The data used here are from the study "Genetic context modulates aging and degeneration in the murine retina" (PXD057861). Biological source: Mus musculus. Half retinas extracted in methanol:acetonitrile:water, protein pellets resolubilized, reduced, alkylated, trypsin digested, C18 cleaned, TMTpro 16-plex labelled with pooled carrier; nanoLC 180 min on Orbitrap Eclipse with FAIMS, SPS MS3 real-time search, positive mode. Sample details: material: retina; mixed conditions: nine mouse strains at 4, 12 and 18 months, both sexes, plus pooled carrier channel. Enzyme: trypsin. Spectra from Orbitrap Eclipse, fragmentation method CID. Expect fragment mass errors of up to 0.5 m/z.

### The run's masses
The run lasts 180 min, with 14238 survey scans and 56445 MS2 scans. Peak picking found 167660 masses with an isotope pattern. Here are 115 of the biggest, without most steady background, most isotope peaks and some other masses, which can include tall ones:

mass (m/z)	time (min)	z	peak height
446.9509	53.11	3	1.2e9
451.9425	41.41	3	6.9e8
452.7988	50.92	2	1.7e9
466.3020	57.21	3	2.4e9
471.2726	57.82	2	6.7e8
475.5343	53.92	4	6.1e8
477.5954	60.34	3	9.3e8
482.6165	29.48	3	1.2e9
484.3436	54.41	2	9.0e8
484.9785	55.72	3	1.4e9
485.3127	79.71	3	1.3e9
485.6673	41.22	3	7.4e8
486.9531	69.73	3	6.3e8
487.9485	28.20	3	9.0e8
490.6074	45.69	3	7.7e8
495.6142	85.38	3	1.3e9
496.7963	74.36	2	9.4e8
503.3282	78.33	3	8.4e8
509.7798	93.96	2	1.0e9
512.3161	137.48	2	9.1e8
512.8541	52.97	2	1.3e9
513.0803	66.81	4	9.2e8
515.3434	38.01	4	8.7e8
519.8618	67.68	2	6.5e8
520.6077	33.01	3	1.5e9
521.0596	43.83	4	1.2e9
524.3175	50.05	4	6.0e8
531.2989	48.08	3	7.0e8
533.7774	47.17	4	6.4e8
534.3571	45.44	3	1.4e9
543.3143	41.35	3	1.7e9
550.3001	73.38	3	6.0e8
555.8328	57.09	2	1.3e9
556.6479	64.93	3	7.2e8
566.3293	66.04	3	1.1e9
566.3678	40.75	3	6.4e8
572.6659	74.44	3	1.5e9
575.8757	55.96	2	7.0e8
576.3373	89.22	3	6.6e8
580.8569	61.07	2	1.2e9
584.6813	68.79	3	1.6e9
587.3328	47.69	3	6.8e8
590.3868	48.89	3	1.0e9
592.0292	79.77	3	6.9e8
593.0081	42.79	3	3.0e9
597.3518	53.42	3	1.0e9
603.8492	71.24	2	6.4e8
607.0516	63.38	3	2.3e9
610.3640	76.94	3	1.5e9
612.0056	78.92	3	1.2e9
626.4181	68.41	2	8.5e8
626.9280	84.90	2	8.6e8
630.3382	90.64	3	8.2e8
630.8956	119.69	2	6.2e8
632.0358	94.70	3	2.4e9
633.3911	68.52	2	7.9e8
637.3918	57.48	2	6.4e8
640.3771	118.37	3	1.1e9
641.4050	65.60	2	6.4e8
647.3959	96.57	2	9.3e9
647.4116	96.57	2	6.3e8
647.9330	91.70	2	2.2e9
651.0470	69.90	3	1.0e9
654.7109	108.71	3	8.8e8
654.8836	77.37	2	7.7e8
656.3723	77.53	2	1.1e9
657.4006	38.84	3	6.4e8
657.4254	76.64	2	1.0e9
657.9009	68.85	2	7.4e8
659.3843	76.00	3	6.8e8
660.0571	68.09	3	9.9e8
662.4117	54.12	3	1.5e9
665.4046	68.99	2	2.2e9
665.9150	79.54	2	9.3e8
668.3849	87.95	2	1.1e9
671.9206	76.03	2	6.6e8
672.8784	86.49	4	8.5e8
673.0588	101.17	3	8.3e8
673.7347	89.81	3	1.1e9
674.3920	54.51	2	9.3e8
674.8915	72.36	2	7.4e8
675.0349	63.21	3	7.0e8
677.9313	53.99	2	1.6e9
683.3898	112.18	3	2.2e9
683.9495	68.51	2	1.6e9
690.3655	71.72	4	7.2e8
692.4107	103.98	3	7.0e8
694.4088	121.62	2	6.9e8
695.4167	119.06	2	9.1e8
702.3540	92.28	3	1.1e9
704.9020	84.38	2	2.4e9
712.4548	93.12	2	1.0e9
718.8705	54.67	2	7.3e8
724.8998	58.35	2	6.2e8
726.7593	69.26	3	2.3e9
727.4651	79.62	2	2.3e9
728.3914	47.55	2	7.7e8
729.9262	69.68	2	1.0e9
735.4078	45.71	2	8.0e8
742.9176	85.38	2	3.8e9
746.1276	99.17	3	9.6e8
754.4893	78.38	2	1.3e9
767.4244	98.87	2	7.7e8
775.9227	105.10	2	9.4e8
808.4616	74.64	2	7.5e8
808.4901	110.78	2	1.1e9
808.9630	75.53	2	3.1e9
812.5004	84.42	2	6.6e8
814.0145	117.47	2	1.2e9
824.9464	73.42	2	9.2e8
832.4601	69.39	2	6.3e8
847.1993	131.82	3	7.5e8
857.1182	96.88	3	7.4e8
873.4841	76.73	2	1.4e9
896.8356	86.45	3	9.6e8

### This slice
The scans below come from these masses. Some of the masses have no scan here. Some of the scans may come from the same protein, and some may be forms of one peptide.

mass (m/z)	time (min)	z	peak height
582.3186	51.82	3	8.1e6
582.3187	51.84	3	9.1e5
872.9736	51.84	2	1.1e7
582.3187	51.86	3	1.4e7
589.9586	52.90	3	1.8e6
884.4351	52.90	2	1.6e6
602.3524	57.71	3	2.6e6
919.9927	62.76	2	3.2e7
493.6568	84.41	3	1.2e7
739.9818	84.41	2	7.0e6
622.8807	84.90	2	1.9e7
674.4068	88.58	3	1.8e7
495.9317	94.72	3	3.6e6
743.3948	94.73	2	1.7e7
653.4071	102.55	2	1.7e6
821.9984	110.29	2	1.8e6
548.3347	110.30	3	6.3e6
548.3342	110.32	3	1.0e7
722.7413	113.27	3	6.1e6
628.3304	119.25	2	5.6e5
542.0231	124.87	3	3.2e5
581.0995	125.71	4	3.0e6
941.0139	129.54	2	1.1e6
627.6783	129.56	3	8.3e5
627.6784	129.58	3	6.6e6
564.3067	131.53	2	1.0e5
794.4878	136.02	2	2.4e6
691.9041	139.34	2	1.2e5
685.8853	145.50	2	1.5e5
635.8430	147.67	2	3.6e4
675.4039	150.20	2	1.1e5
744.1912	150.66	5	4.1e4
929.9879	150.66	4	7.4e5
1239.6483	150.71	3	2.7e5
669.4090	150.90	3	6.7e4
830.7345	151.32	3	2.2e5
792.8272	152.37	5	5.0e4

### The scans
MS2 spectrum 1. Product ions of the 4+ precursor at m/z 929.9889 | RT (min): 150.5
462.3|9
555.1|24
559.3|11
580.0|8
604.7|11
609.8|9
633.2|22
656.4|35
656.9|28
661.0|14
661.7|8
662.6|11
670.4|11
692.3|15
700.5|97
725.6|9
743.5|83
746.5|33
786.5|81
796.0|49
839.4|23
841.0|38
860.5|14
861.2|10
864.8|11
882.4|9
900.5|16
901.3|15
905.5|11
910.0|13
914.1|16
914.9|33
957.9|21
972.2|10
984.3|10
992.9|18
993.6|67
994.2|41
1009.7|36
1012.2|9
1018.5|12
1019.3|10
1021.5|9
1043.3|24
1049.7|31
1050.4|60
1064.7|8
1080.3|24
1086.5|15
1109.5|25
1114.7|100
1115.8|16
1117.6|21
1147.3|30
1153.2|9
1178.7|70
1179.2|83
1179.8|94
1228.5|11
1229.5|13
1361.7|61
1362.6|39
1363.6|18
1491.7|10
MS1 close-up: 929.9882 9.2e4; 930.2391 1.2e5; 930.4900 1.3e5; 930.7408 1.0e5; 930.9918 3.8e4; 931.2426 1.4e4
Best candidate: [TMTpro]-FLK[TMTpro]PLIETEFSALEEPGGESELTESLQD (very likely)
Source protein: Cyclic nucleotide-gated channel alpha-1 (Cnga1, P29974)
Peak identities:
  1178.7 b15++
  993.6 b12++
  1361.7 y13
  1362.6 y13 isotope
  841.0 b9++
  1049.7 b13++
  957.9 b11++
  914.1 b10++
  692.3 y6
  661.0 b6++
  604.7 b5++
  1021.5 y9
  725.6 b7++
  462.3 y4

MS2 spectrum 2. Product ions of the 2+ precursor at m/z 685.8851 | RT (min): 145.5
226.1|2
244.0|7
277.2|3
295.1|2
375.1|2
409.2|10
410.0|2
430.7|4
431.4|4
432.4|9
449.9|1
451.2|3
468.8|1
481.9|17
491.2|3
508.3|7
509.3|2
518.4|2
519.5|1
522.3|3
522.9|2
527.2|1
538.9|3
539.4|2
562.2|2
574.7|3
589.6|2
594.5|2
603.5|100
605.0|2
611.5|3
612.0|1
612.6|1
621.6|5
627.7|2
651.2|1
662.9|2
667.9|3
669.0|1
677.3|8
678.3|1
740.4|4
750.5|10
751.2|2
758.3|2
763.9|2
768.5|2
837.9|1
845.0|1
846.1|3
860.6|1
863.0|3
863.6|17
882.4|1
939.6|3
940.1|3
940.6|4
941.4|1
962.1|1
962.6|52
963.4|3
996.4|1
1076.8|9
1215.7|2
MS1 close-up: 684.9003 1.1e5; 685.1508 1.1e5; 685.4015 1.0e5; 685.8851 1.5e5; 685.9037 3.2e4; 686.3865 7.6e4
Best candidate: [TMTpro]-ALNFLVNEF (near certain)
Source protein: RAB11-binding protein RELCH (Relch, Q148V7)
Peak identities:
  603.5 b3
  962.6 b6
  863.6 b5
  750.5 b4
  409.2 y3
  1076.8 b7
  677.3 precursor-H2O++
  508.3 y4
  491.2 y4-NH3
  277.2 y2-H2O
  295.1 y2
  768.5 y6
  509.3 y4 isotope
  410.0 y3 isotope

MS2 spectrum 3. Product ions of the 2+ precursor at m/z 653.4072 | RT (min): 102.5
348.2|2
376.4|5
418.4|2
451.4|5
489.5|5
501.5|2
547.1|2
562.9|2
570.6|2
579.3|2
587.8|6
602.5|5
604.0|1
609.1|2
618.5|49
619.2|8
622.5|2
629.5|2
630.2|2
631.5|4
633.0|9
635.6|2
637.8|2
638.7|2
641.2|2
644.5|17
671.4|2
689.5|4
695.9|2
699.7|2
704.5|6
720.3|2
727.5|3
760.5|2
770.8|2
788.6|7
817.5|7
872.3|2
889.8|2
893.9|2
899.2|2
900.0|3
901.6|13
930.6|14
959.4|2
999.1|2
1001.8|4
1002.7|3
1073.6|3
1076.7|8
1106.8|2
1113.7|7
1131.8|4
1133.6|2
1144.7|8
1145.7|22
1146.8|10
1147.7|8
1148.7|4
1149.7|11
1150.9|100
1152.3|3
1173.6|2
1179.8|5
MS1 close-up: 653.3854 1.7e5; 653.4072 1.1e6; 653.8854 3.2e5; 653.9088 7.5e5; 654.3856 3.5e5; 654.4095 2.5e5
Best candidate: [TMTpro]-ALLSVLTER (near certain)
Source protein: 5-oxoprolinase (Oplah, Q8K010)
Peak identities:
  644.5 precursor-H2O++
  930.6 y8
  901.6 b6
  1113.7 b8-H2O
  788.6 b5
  817.5 y7
  704.5 y6
  602.5 b3
  376.4 b1
  489.5 b2
  689.5 b4
  1131.8 b8
  1002.7 b7

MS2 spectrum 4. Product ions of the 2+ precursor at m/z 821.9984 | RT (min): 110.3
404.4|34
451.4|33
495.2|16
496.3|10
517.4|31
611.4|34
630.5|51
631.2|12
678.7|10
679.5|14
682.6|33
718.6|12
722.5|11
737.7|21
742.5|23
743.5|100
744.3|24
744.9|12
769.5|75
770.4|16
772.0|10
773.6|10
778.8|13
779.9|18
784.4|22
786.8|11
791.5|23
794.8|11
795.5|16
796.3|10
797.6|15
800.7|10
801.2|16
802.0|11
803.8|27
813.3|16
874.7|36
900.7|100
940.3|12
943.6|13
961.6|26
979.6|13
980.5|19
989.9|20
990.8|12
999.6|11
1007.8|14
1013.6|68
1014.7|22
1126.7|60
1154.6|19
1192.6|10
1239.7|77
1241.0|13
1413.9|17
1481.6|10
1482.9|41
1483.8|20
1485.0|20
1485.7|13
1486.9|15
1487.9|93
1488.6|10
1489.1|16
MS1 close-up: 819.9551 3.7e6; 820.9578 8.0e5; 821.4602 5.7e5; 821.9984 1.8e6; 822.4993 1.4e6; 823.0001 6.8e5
Best candidate: [TMTpro]-VLLLMSAC[Carbamidomethyl]K[TMTpro] (near certain)
Source protein: Synaptoporin (Synpr, Q8BGN8)
Peak identities:
  743.5 b4
  900.7 y5
  1239.7 y8
  769.5 y4
  1013.6 y6
  1126.7 y7
  630.5 b3
  874.7 b5
  404.4 b1
  611.4 y2
  682.6 y3
  451.4 y1
  517.4 b2
  961.6 b6
  813.3 precursor-H2O++
  770.4 y4 isotope
  943.6 b6-H2O

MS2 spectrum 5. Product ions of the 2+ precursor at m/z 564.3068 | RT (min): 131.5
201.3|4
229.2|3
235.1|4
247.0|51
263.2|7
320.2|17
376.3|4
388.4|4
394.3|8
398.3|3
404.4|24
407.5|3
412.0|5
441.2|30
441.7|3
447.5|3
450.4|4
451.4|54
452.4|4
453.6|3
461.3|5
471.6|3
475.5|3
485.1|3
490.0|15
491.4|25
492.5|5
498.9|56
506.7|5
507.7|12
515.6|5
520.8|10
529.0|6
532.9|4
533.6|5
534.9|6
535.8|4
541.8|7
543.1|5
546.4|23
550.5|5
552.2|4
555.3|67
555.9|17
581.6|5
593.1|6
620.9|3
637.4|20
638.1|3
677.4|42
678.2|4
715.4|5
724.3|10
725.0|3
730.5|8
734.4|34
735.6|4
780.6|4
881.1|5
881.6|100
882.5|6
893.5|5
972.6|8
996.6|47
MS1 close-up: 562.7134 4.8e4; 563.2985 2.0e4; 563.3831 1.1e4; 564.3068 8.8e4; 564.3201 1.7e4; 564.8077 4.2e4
Best candidate: [TMTpro]-VSWGFDL (near certain)
Source protein: Serum paraoxonase/arylesterase 2 (Pon2, Q62086)
Peak identities:
  881.6 b5
  555.3 precursor-H2O++
  451.4 y4
  247.0 y2
  996.6 b6
  677.4 b3
  734.4 b4
  491.4 b2
  404.4 b1
  637.4 y5
  724.3 y6
  394.3 y3
  882.5 b5 isotope
  492.5 b2 isotope
  735.6 b4 isotope
  452.4 y4 isotope
  229.2 y2-H2O

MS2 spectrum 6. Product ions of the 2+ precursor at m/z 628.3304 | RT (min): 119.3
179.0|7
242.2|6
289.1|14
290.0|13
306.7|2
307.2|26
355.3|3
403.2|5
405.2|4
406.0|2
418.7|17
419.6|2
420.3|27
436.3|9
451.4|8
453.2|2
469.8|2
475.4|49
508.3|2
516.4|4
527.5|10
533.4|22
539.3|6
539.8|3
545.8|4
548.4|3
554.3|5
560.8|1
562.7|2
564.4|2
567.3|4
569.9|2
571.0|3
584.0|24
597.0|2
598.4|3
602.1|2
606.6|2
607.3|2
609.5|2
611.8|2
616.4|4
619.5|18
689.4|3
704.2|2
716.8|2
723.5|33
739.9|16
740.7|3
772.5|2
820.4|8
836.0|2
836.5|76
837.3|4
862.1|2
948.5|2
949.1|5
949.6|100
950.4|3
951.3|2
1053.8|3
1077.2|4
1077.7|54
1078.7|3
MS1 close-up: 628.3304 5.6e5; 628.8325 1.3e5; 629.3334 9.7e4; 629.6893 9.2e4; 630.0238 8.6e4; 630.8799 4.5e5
Best candidate: [TMTpro]-MMGVLLQC[Carbamidomethyl] (near certain)
Source protein: Glutamate decarboxylase 1 (Gad1, P48318)
Peak identities:
  949.6 b6
  836.5 b5
  1077.7 b7
  723.5 b4
  420.3 y3
  307.2 y2
  533.4 y4
  619.5 precursor-H2O++
  289.1 y2-H2O
  436.3 b1
  820.4 y7
  179.0 y1
  539.3 a2
  403.2 y3-NH3
  516.4 y4-NH3
  567.3 b2
  1078.7 b7 isotope
  950.4 b6 isotope
  689.4 y6

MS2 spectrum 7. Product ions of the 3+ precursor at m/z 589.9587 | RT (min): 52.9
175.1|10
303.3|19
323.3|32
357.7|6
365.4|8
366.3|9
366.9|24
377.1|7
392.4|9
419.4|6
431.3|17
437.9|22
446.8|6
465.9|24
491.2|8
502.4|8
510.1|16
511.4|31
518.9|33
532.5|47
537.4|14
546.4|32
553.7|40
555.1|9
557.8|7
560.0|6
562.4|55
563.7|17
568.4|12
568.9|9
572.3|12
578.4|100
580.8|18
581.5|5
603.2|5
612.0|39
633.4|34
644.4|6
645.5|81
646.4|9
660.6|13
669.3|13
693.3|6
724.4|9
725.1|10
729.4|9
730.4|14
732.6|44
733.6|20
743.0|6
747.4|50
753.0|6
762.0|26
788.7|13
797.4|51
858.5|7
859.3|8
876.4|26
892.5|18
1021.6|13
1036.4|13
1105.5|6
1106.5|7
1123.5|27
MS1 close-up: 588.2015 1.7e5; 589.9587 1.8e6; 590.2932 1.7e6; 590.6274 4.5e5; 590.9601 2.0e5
Best candidate: [TMTpro]-NLLSC[Carbamidomethyl]ENSDQGAR (near certain)
Source protein: Glutamate decarboxylase 1 (Gad1, P48318)
Peak identities:
  645.5 b3
  562.4 y10++
  797.4 b12++
  747.4 y7
  532.5 b2
  732.6 b4
  612.0 b8++
  633.4 y6
  518.9 y9++
  546.4 y5
  511.4 b6++
  1123.5 y10
  762.0 b11++
  876.4 y8
  303.3 y3
  892.5 b5
  431.3 y4
  730.4 y7-NH3
  1021.6 b6
  788.7 b12-H2O++
  1036.4 y9
  669.3 b9++
  660.6 b9-H2O++
  568.4 b7++
  175.1 y1
  646.4 b3 isotope
  729.4 y7-H2O
  724.4 b10-H2O++
  859.3 y8-NH3
  502.4 b6-H2O++
  365.4 y7-H2O++
  858.5 y8-H2O
  1106.5 y10-NH3
  1105.5 y10-H2O
  419.4 b1
  753.0 b11-H2O++

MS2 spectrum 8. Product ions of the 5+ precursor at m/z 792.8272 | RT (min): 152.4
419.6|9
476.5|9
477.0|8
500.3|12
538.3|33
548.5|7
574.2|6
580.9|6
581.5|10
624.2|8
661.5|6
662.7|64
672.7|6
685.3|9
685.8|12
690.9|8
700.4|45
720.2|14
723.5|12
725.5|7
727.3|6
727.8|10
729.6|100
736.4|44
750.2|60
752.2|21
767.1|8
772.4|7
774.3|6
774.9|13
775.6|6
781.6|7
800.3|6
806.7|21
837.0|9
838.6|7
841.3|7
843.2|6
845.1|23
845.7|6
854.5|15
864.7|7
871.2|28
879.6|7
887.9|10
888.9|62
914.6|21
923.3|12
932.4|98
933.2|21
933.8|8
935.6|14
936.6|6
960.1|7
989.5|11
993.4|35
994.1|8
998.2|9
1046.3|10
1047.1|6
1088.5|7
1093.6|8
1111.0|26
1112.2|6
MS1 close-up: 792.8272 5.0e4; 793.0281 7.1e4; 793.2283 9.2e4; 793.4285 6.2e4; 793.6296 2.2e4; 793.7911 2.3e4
Best candidate: [TMTpro]-AFAMIIDK[TMTpro]LEEDISSSMTNSTAASRPPVTLR (very likely)
Source protein: Poly(rC)-binding protein 2 (Pcbp2, Q61990)
Peak identities:
  932.4 y18++
  888.9 y17++
  750.2 b8++
  993.4 b12++
  871.2 b10++
  1111.0 y21++
  845.1 y16++
  806.7 b9++
  935.6 b11++
  1046.3 y20++
  685.3 y13++
  725.5 b4

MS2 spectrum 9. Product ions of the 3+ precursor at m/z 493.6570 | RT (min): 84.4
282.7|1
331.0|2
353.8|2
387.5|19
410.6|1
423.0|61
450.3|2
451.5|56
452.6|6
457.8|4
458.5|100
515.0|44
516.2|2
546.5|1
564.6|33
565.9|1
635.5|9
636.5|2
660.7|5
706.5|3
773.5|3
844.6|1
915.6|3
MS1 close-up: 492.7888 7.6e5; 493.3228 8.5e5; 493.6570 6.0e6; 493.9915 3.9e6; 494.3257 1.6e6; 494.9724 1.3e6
Best candidate: [TMTpro]-IQALNALK[TMTpro] (very likely); or [TMTpro]-RAALQALK[TMTpro] (long shot)
The evidence is split between these peptides.
Source protein: Armadillo repeat-containing protein 12 (Armc12, Q80X86)
Peak identities (best match):
  458.5 b6++
  423.0 b5++
  451.5 y1
  515.0 b7++
  564.6 y2
  635.5 y3
  452.6 y1 isotope
  915.6 b6
  636.5 y3 isotope
  844.6 b5

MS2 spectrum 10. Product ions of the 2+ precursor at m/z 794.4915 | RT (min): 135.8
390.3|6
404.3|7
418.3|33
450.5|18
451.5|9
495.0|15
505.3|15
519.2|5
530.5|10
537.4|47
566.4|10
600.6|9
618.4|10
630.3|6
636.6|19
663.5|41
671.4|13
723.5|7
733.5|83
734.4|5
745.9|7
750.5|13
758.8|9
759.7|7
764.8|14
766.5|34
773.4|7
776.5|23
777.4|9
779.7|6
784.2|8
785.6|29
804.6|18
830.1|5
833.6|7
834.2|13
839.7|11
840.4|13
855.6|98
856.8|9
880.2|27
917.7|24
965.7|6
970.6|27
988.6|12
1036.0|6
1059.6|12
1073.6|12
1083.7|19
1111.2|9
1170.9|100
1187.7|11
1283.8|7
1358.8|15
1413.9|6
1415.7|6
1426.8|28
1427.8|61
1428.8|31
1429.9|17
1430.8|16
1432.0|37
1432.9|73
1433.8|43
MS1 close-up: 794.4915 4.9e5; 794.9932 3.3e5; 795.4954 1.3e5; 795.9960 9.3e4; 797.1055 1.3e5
Best candidate: [TMTpro]-LSIDAIAAQLLR (near certain)
Source protein: RAB11-binding protein RELCH (Relch, Q148V7)
Peak identities:
  1170.9 y11
  855.6 y8
  733.5 b4
  418.3 b1
  785.6 precursor-H2O++
  970.6 y9
  917.7 b6
  776.5 a5
  1083.7 y10
  804.6 b5
  505.3 b2
  671.4 y6
  988.6 b7
  1059.6 b8
  1187.7 b9
  618.4 b3
  600.6 b3-H2O or y5
  1283.8 b10-NH3
  390.3 a1
  1413.9 b11
  734.4 b4 isotope

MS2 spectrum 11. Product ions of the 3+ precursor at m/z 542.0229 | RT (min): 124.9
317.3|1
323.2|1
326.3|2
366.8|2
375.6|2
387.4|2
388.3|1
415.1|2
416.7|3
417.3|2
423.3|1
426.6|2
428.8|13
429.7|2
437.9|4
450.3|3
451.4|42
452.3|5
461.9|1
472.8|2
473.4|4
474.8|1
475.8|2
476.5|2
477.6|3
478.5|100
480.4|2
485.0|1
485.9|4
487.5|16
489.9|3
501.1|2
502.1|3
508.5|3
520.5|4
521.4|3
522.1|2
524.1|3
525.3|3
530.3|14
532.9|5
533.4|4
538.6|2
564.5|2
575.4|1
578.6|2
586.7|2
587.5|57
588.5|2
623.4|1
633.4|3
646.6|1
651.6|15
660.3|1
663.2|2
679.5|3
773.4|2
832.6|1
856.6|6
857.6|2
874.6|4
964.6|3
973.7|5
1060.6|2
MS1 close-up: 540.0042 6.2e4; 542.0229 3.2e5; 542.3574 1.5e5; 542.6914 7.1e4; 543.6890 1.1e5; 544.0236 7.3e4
Best candidate: [TMTpro]-LEILTVLSK[TMTpro] (near certain)
Source protein: Peroxisomal ATPase PEX1 (Pex1, Q5BL07)
Peak identities:
  478.5 b6-H2O++
  587.5 b8++
  451.4 y1
  487.5 b6++
  651.6 y3
  530.3 y7-H2O++ or b2-NH3
  428.8 b5-H2O++
  856.6 b5-H2O
  973.7 b6
  452.3 y1 isotope
  874.6 b5
  437.9 b5++
  520.5 y2-H2O
  964.6 y6
  857.6 b5-H2O isotope

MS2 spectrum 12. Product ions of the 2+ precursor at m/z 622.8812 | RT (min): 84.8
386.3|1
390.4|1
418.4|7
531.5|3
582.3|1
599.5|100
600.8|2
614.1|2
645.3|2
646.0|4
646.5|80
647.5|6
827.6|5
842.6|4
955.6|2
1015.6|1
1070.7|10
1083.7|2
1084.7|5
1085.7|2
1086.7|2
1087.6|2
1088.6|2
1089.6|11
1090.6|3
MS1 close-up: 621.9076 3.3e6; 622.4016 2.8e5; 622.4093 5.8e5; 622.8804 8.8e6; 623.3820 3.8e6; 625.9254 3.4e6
Best candidate: [TMTpro]-IIDPVLDR (near certain)
Source protein: Tubulin alpha-4A chain (Tuba4a, P68368)
Peak identities:
  599.5 y5
  646.5 b3
  1070.7 b7
  418.4 b1
  647.5 b3 isotope
  827.6 y7
  842.6 b5
  531.5 b2
  955.6 b6
  390.4 a1

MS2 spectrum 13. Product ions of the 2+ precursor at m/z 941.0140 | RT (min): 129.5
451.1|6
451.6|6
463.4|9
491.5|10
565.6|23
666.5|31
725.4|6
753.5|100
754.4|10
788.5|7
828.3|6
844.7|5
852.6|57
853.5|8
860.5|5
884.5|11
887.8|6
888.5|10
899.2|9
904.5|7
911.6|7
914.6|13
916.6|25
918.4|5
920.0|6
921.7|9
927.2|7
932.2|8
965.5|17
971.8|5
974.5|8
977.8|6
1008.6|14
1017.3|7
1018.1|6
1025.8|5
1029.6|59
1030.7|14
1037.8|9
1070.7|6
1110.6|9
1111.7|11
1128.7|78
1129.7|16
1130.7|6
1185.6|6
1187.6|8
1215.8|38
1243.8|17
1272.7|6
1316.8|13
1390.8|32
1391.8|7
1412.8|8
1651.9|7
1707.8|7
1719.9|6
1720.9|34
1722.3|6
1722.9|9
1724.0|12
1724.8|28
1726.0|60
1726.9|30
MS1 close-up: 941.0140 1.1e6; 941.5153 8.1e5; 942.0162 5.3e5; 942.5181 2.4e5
Best candidate: [TMTpro]-WFDYLWTNK[TMTpro] (near certain)
Source protein: Cyclic nucleotide-gated channel alpha-1 (Cnga1, P29974) (or a close relative)
Peak identities:
  753.5 b3
  1128.7 y6
  1029.6 b5
  852.6 y4
  1215.8 b6
  1390.8 y8
  666.5 y3
  916.6 b4
  565.6 y2
  1243.8 y7
  1129.7 y6 isotope
  1030.7 b5 isotope
  1316.8 b7
  1111.7 y6-NH3
  754.4 b3 isotope
  491.5 b1
  888.5 a4
  463.4 a1
  853.5 y4 isotope
  932.2 precursor-H2O++
  1412.8 b8-H2O
  1391.8 y8 isotope
  725.4 a3
  451.6 y1

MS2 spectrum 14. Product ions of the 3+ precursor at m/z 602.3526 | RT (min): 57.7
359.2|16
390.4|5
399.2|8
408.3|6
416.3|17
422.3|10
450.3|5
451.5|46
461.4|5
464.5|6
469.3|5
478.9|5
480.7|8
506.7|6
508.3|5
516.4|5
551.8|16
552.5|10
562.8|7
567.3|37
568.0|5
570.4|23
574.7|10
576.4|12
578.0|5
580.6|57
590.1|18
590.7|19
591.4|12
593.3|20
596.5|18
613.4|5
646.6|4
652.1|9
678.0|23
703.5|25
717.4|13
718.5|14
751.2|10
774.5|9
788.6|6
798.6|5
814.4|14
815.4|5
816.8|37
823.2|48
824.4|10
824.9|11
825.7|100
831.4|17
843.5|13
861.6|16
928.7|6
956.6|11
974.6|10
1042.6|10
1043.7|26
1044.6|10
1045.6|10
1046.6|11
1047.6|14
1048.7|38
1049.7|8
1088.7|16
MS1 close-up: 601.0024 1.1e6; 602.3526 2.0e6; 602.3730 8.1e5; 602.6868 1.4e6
Best candidate: [TMTpro]-GVIEASINHEK[TMTpro] (near certain)
Source protein: 26S proteasome non-ATPase regulatory subunit 3 (Psmd3, P14685)
Peak identities:
  580.6 y2
  451.5 y1
  703.5 b4
  678.0 b10++
  596.5 precursor-H2O+++
  416.3 y4++
  831.4 y4
  861.6 b6
  1088.7 b8
  551.8 y7++
  717.4 y3
  843.5 b6-H2O
  956.6 b7-H2O
  974.6 b7
  774.5 b5
  461.4 b2
  516.4 y6++
  478.9 b7-H2O++
  613.4 b9++

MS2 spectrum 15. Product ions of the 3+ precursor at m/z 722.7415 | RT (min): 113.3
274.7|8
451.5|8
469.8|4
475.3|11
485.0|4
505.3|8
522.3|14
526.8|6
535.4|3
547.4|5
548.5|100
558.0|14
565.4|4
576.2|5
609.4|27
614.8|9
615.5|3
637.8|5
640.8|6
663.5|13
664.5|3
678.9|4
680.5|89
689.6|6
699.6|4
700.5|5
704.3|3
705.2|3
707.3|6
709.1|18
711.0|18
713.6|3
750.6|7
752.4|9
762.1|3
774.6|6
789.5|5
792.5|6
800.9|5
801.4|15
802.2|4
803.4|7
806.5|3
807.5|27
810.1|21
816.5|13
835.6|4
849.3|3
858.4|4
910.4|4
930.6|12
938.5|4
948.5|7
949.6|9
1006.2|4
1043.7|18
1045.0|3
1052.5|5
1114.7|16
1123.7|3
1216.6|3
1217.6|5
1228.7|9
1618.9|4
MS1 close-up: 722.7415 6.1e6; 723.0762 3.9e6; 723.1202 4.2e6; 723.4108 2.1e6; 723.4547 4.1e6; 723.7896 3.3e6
Best candidate: [TMTpro]-GLLDINIANMGSDPK[TMTpro] (near certain)
Source protein: Cyclic nucleotide-gated channel alpha-1 (Cnga1, P29974)
Peak identities:
  548.5 y2
  680.5 b10++
  807.5 y5
  810.1 b13++
  709.1 b11++
  1043.7 b7
  1114.7 b8
  801.4 b13-H2O++ or b13-NH3++
  522.3 b7++
  558.0 b8++
  816.5 b5
  663.5 y3
  930.6 b6
  475.3 b2
  614.8 b9++
  752.4 b12++
  1228.7 b9
  274.7 y2++
  451.5 y1
  750.6 y4
  526.8 y7++
  789.5 y5-H2O
  1052.5 y7
  469.8 y6++
  858.4 b14++
  938.5 y6
  1618.9 b13
  664.5 y3 isotope
  1123.7 y8

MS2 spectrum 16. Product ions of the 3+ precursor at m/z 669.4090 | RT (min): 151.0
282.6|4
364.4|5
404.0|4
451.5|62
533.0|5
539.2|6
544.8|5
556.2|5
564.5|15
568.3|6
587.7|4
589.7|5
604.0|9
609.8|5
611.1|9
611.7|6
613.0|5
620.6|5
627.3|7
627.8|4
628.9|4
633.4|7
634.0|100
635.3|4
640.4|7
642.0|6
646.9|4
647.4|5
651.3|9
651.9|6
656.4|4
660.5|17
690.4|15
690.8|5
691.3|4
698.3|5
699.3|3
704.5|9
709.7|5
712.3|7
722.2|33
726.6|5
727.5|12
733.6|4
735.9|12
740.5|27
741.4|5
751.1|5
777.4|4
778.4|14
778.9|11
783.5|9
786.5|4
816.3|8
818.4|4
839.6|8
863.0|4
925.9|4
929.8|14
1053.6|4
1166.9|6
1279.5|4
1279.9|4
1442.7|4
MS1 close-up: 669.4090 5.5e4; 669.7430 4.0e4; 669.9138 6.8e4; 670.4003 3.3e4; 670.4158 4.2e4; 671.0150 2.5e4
Best candidate: LDVLSVIPTDLLYIK[TMTpro] (near certain)
Source protein: Cyclic nucleotide-gated channel alpha-1 (Cnga1, P29974)
Peak identities:
  634.0 y8++
  451.5 y1
  722.2 b13++
  740.5 b7
  564.5 y2
  690.4 y9++
  778.4 b14++
  727.5 y3
  783.5 y11++
  640.4 b12++
  627.3 b6
  1166.9 b11
  364.4 y3++
  741.4 b7 isotope
  1053.6 b10
  1279.9 b12

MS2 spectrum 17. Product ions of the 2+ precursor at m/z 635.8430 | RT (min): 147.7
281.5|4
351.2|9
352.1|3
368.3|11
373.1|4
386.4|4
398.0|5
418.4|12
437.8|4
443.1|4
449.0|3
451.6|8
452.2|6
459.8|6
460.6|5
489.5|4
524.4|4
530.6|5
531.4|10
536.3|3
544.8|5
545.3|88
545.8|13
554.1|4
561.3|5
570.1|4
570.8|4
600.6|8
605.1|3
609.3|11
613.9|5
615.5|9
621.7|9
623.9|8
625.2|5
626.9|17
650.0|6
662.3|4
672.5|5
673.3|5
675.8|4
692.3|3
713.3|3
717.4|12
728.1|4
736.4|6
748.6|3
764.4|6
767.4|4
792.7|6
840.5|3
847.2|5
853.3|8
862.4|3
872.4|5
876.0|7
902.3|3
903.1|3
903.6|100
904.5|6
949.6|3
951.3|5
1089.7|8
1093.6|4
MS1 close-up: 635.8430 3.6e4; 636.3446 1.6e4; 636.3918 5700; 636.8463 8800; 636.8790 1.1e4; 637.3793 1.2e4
Best candidate: [TMTpro]-ILGEWWY (very likely)
Source protein: Protein capicua homolog (Cic, Q924A2)
Peak identities:
  903.6 b5
  626.9 precursor-H2O++
  717.4 b4
  418.4 b1
  368.3 y2
  531.4 b2
  351.2 y2-NH3
  853.3 y6
  1089.7 b6
  904.5 b5 isotope
  536.3 y3-H2O

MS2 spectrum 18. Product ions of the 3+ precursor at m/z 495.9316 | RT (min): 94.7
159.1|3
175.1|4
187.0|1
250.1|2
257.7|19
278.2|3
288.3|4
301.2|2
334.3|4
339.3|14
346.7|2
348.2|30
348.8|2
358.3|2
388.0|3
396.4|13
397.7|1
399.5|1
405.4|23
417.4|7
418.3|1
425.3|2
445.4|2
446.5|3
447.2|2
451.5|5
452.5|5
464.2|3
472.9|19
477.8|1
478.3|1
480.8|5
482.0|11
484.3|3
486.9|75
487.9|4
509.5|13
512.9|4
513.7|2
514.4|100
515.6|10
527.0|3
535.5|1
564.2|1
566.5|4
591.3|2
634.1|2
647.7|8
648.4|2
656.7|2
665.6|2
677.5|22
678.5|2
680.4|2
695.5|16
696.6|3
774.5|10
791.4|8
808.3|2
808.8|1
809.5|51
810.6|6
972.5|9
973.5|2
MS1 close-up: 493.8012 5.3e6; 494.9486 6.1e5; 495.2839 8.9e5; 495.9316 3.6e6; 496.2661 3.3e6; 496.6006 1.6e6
Best candidate: [TMTpro]-FGWNYPEIR (near certain)
Source protein: Cyclic nucleotide-gated channel alpha-1 (Cnga1, P29974)
Peak identities:
  514.4 y4
  486.9 b5++
  809.5 b4
  348.2 b3++
  405.4 b4++
  677.5 y5
  257.7 y4++
  695.5 b3
  339.3 y5++
  396.4 y6++ or b4-H2O++
  509.5 y8-NH3++ or b2
  515.6 y4 isotope
  774.5 y6-NH3
  972.5 b5
  791.4 y6
  417.4 y3
  810.6 b4 isotope
  452.5 b1
  175.1 y1
  288.3 y2
  159.1 immonium W
  696.6 b3 isotope
  973.5 b5 isotope
  678.5 y5 isotope
  418.3 y3 isotope

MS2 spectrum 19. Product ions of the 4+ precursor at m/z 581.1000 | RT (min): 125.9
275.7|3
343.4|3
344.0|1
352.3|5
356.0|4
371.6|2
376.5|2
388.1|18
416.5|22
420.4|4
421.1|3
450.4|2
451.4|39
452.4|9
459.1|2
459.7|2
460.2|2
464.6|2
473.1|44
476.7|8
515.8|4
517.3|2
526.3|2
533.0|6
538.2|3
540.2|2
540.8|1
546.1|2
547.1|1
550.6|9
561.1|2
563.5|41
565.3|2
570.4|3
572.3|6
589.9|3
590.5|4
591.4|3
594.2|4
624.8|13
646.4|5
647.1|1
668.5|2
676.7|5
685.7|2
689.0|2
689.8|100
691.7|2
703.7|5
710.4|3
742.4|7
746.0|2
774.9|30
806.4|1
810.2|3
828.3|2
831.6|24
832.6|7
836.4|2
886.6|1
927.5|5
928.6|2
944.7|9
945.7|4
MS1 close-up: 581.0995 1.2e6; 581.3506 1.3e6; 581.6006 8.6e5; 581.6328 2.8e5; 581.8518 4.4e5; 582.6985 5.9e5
Best candidate: [TMTpro]-AITIAGIPQSIIEC[Carbamidomethyl]VK[TMTpro] (near certain)
Source protein: Poly(rC)-binding protein 2 (Pcbp2, Q61990)
Peak identities:
  689.8 y9++
  473.1 b7++
  451.4 y1
  774.9 y11++
  831.6 b6
  416.5 b6++
  388.1 b5++
  550.6 y2
  944.7 b7
  452.4 y1 isotope
  832.6 b6 isotope
  703.7 b4
  945.7 b7 isotope
  590.5 b3
  420.4 y4++
  810.2 y12++

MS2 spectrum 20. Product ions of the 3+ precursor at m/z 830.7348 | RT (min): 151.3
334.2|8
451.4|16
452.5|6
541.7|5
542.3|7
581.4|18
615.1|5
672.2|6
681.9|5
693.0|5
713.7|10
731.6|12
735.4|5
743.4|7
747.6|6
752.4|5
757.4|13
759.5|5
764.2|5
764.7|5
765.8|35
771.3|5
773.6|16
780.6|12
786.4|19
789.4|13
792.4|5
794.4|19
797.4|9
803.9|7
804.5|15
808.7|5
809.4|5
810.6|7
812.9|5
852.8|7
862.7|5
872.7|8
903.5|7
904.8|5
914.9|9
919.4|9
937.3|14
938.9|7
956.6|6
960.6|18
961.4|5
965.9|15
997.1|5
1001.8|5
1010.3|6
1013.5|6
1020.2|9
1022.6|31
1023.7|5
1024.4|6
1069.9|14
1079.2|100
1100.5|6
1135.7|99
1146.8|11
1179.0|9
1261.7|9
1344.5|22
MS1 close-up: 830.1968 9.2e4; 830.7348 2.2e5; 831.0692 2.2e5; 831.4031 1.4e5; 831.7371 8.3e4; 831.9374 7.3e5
Best candidate: [TMTpro]-YLPDGSYEDWGVDELIISD (near certain)
Source protein: DNA-directed RNA polymerases I, II, and III subunit RPABC2 (Polr2f, P61219)
Peak identities:
  1079.2 b16++
  1135.7 b17++
  765.8 b10++
  1022.6 b15++
  1344.5 b9
  786.4 y7-H2O
  794.4 b11++
  960.6 y9
  581.4 b2
  804.5 y7
  965.9 b14++
  1146.8 y10
  919.4 b6-H2O
  1261.7 y11
  1179.0 b18++
  334.2 y3
  903.5 y8
  542.3 y5-H2O
  1100.5 b7
  961.4 y9 isotope

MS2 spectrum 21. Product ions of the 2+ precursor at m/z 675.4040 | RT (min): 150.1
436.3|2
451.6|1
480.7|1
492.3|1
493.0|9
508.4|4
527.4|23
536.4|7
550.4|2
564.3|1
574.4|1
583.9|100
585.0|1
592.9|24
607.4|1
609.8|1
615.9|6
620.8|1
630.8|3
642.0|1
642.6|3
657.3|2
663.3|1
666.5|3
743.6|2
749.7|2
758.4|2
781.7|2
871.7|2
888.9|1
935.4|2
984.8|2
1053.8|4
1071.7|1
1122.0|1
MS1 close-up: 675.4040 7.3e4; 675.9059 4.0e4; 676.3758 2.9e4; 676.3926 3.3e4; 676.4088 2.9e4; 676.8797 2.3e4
Best candidate: [TMTpro]-LDPIQLSIF (very likely)
Source protein: 5-oxoprolinase (Oplah, Q8K010)
Peak identities:
  1053.8 b7-H2O
  666.5 precursor-H2O++
  871.7 b5
  984.8 b6

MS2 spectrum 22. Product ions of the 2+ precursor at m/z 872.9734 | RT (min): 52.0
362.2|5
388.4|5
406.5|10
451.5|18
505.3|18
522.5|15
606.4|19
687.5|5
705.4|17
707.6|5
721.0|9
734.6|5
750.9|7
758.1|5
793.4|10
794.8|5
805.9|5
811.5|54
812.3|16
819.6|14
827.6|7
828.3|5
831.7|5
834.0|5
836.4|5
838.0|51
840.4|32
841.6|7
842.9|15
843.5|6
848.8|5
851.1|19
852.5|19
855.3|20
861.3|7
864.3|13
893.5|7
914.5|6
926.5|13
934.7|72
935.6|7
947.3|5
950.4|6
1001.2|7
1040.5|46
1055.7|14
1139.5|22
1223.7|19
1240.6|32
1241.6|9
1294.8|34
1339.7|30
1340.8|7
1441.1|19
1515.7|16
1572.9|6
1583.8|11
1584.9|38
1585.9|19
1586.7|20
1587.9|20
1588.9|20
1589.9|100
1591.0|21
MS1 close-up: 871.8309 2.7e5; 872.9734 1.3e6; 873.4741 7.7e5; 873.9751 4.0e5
Best candidate: [TMTpro]-TVTVNDC[Carbamidomethyl]EAK[TMTpro] (near certain)
Source protein: Sodium- and chloride-dependent GABA transporter 3 (Slc6a11, P31650)
Peak identities:
  934.7 b6
  811.5 y4
  1040.5 y6
  1294.8 b9
  1240.6 y8
  1339.7 y9
  1139.5 y7
  1223.7 b8
  606.4 b3
  451.5 y1
  505.3 b2
  705.4 b4
  522.5 y2
  819.6 b5
  864.3 precursor-H2O++
  926.5 y5
  406.5 b1
  793.4 y4-H2O
  1241.6 y8 isotope
  935.6 b6 isotope
  1340.8 y9 isotope
  687.5 b4-H2O

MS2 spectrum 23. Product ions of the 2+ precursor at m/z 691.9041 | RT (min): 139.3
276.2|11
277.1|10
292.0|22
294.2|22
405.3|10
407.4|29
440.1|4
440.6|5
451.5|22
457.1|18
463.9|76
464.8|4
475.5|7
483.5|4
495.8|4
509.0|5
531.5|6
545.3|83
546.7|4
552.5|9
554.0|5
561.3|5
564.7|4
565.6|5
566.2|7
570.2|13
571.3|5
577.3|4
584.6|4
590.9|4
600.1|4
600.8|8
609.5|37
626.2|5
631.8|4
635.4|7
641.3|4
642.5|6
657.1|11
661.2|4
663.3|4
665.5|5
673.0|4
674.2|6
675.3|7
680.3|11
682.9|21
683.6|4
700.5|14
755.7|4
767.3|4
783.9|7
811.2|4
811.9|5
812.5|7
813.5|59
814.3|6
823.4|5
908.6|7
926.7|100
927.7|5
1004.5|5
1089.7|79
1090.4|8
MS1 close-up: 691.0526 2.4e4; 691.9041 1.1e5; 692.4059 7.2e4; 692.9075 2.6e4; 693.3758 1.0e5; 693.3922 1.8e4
Best candidate: [TMTpro]-GLGPALLYQF (near certain)
Source protein: Solute carrier family 25 member 35 (Slc25a35, Q5SWT3)
Peak identities:
  926.7 b7
  1089.7 b8
  813.5 b6
  294.2 y2
  682.9 precursor-H2O++
  457.1 y3
  700.5 b5
  570.2 y4
  276.2 y2-H2O
  475.5 b2
  814.3 b6 isotope
  1004.5 y9-NH3
  927.7 b7 isotope
  571.3 y4 isotope
  440.1 y3-NH3

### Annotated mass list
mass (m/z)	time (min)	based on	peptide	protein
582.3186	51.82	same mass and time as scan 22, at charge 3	[TMTpro]-TVTVNDC[Carbamidomethyl]EAK[TMTpro]	Slc6a11
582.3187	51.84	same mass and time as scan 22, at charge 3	[TMTpro]-TVTVNDC[Carbamidomethyl]EAK[TMTpro]	Slc6a11
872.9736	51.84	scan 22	[TMTpro]-TVTVNDC[Carbamidomethyl]EAK[TMTpro]	Slc6a11
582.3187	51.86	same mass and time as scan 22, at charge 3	[TMTpro]-TVTVNDC[Carbamidomethyl]EAK[TMTpro]	Slc6a11
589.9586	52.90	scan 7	[TMTpro]-NLLSC[Carbamidomethyl]ENSDQGAR	Gad1
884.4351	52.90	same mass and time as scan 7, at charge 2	[TMTpro]-NLLSC[Carbamidomethyl]ENSDQGAR	Gad1
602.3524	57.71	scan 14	[TMTpro]-GVIEASINHEK[TMTpro]	Psmd3
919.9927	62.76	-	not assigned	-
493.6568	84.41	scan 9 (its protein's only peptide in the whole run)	[TMTpro]-IQALNALK[TMTpro]	Armc12 (rests on one peptide)
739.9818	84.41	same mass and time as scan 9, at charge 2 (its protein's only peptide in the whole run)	[TMTpro]-IQALNALK[TMTpro]	Armc12 (rests on one peptide)
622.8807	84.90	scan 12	[TMTpro]-IIDPVLDR	Tuba4a
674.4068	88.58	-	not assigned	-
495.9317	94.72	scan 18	[TMTpro]-FGWNYPEIR	Cnga1
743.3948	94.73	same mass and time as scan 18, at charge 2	[TMTpro]-FGWNYPEIR	Cnga1
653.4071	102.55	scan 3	[TMTpro]-ALLSVLTER	Oplah
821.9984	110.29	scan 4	[TMTpro]-VLLLMSAC[Carbamidomethyl]K[TMTpro]	Synpr
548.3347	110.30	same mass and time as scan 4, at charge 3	[TMTpro]-VLLLMSAC[Carbamidomethyl]K[TMTpro]	Synpr
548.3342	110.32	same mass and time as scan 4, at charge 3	[TMTpro]-VLLLMSAC[Carbamidomethyl]K[TMTpro]	Synpr
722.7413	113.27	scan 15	[TMTpro]-GLLDINIANMGSDPK[TMTpro]	Cnga1
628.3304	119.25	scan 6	[TMTpro]-MMGVLLQC[Carbamidomethyl]	Gad1
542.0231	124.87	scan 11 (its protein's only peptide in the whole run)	[TMTpro]-LEILTVLSK[TMTpro]	Pex1 (rests on one peptide)
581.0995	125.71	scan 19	[TMTpro]-AITIAGIPQSIIEC[Carbamidomethyl]VK[TMTpro]	Pcbp2
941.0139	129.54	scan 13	[TMTpro]-WFDYLWTNK[TMTpro]	Cnga1 (or a close relative)
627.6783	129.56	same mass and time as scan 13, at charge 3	[TMTpro]-WFDYLWTNK[TMTpro]	Cnga1 (or a close relative)
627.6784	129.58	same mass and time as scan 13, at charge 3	[TMTpro]-WFDYLWTNK[TMTpro]	Cnga1 (or a close relative)
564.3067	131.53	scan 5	[TMTpro]-VSWGFDL	Pon2
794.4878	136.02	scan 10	[TMTpro]-LSIDAIAAQLLR	Relch
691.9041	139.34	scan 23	[TMTpro]-GLGPALLYQF	Slc25a35
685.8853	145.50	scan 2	[TMTpro]-ALNFLVNEF	Relch
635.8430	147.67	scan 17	[TMTpro]-ILGEWWY	Cic
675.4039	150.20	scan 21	[TMTpro]-LDPIQLSIF	Oplah
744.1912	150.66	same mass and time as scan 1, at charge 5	[TMTpro]-FLK[TMTpro]PLIETEFSALEEPGGESELTESLQD	Cnga1
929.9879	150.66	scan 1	[TMTpro]-FLK[TMTpro]PLIETEFSALEEPGGESELTESLQD	Cnga1
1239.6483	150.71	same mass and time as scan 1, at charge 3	[TMTpro]-FLK[TMTpro]PLIETEFSALEEPGGESELTESLQD	Cnga1
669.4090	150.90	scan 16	LDVLSVIPTDLLYIK[TMTpro]	Cnga1
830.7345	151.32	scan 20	[TMTpro]-YLPDGSYEDWGVDELIISD	Polr2f
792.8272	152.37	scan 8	[TMTpro]-AFAMIIDK[TMTpro]LEEDISSSMTNSTAASRPPVTLR	Pcbp2

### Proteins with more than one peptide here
- Scans 1, 13, 15, 16 and 18: 5 peptides of Cyclic nucleotide-gated channel alpha-1 (Cnga1, P29974). These scans cover residues 240-263, 429-437, 599-613 and 657-684 of its 684 residues. 1 of the peptides could also come from a close relative.
- Scans 2 and 10: 2 peptides of RAB11-binding protein RELCH (Relch, Q148V7). These scans cover residues 92-103 and 258-266 of its 1216 residues.
- Scans 3 and 21: 2 peptides of 5-oxoprolinase (Oplah, Q8K010). These scans cover residues 733-741 and 1190-1198 of its 1288 residues.
- Scans 6 and 7: 2 peptides of Glutamate decarboxylase 1 (Gad1, P48318). These scans cover residues 74-86 and 405-412 of its 593 residues.
- Scans 8 and 19: 2 peptides of Poly(rC)-binding protein 2 (Pcbp2, Q61990). These scans cover residues 71-101 and 145-160 of its 362 residues.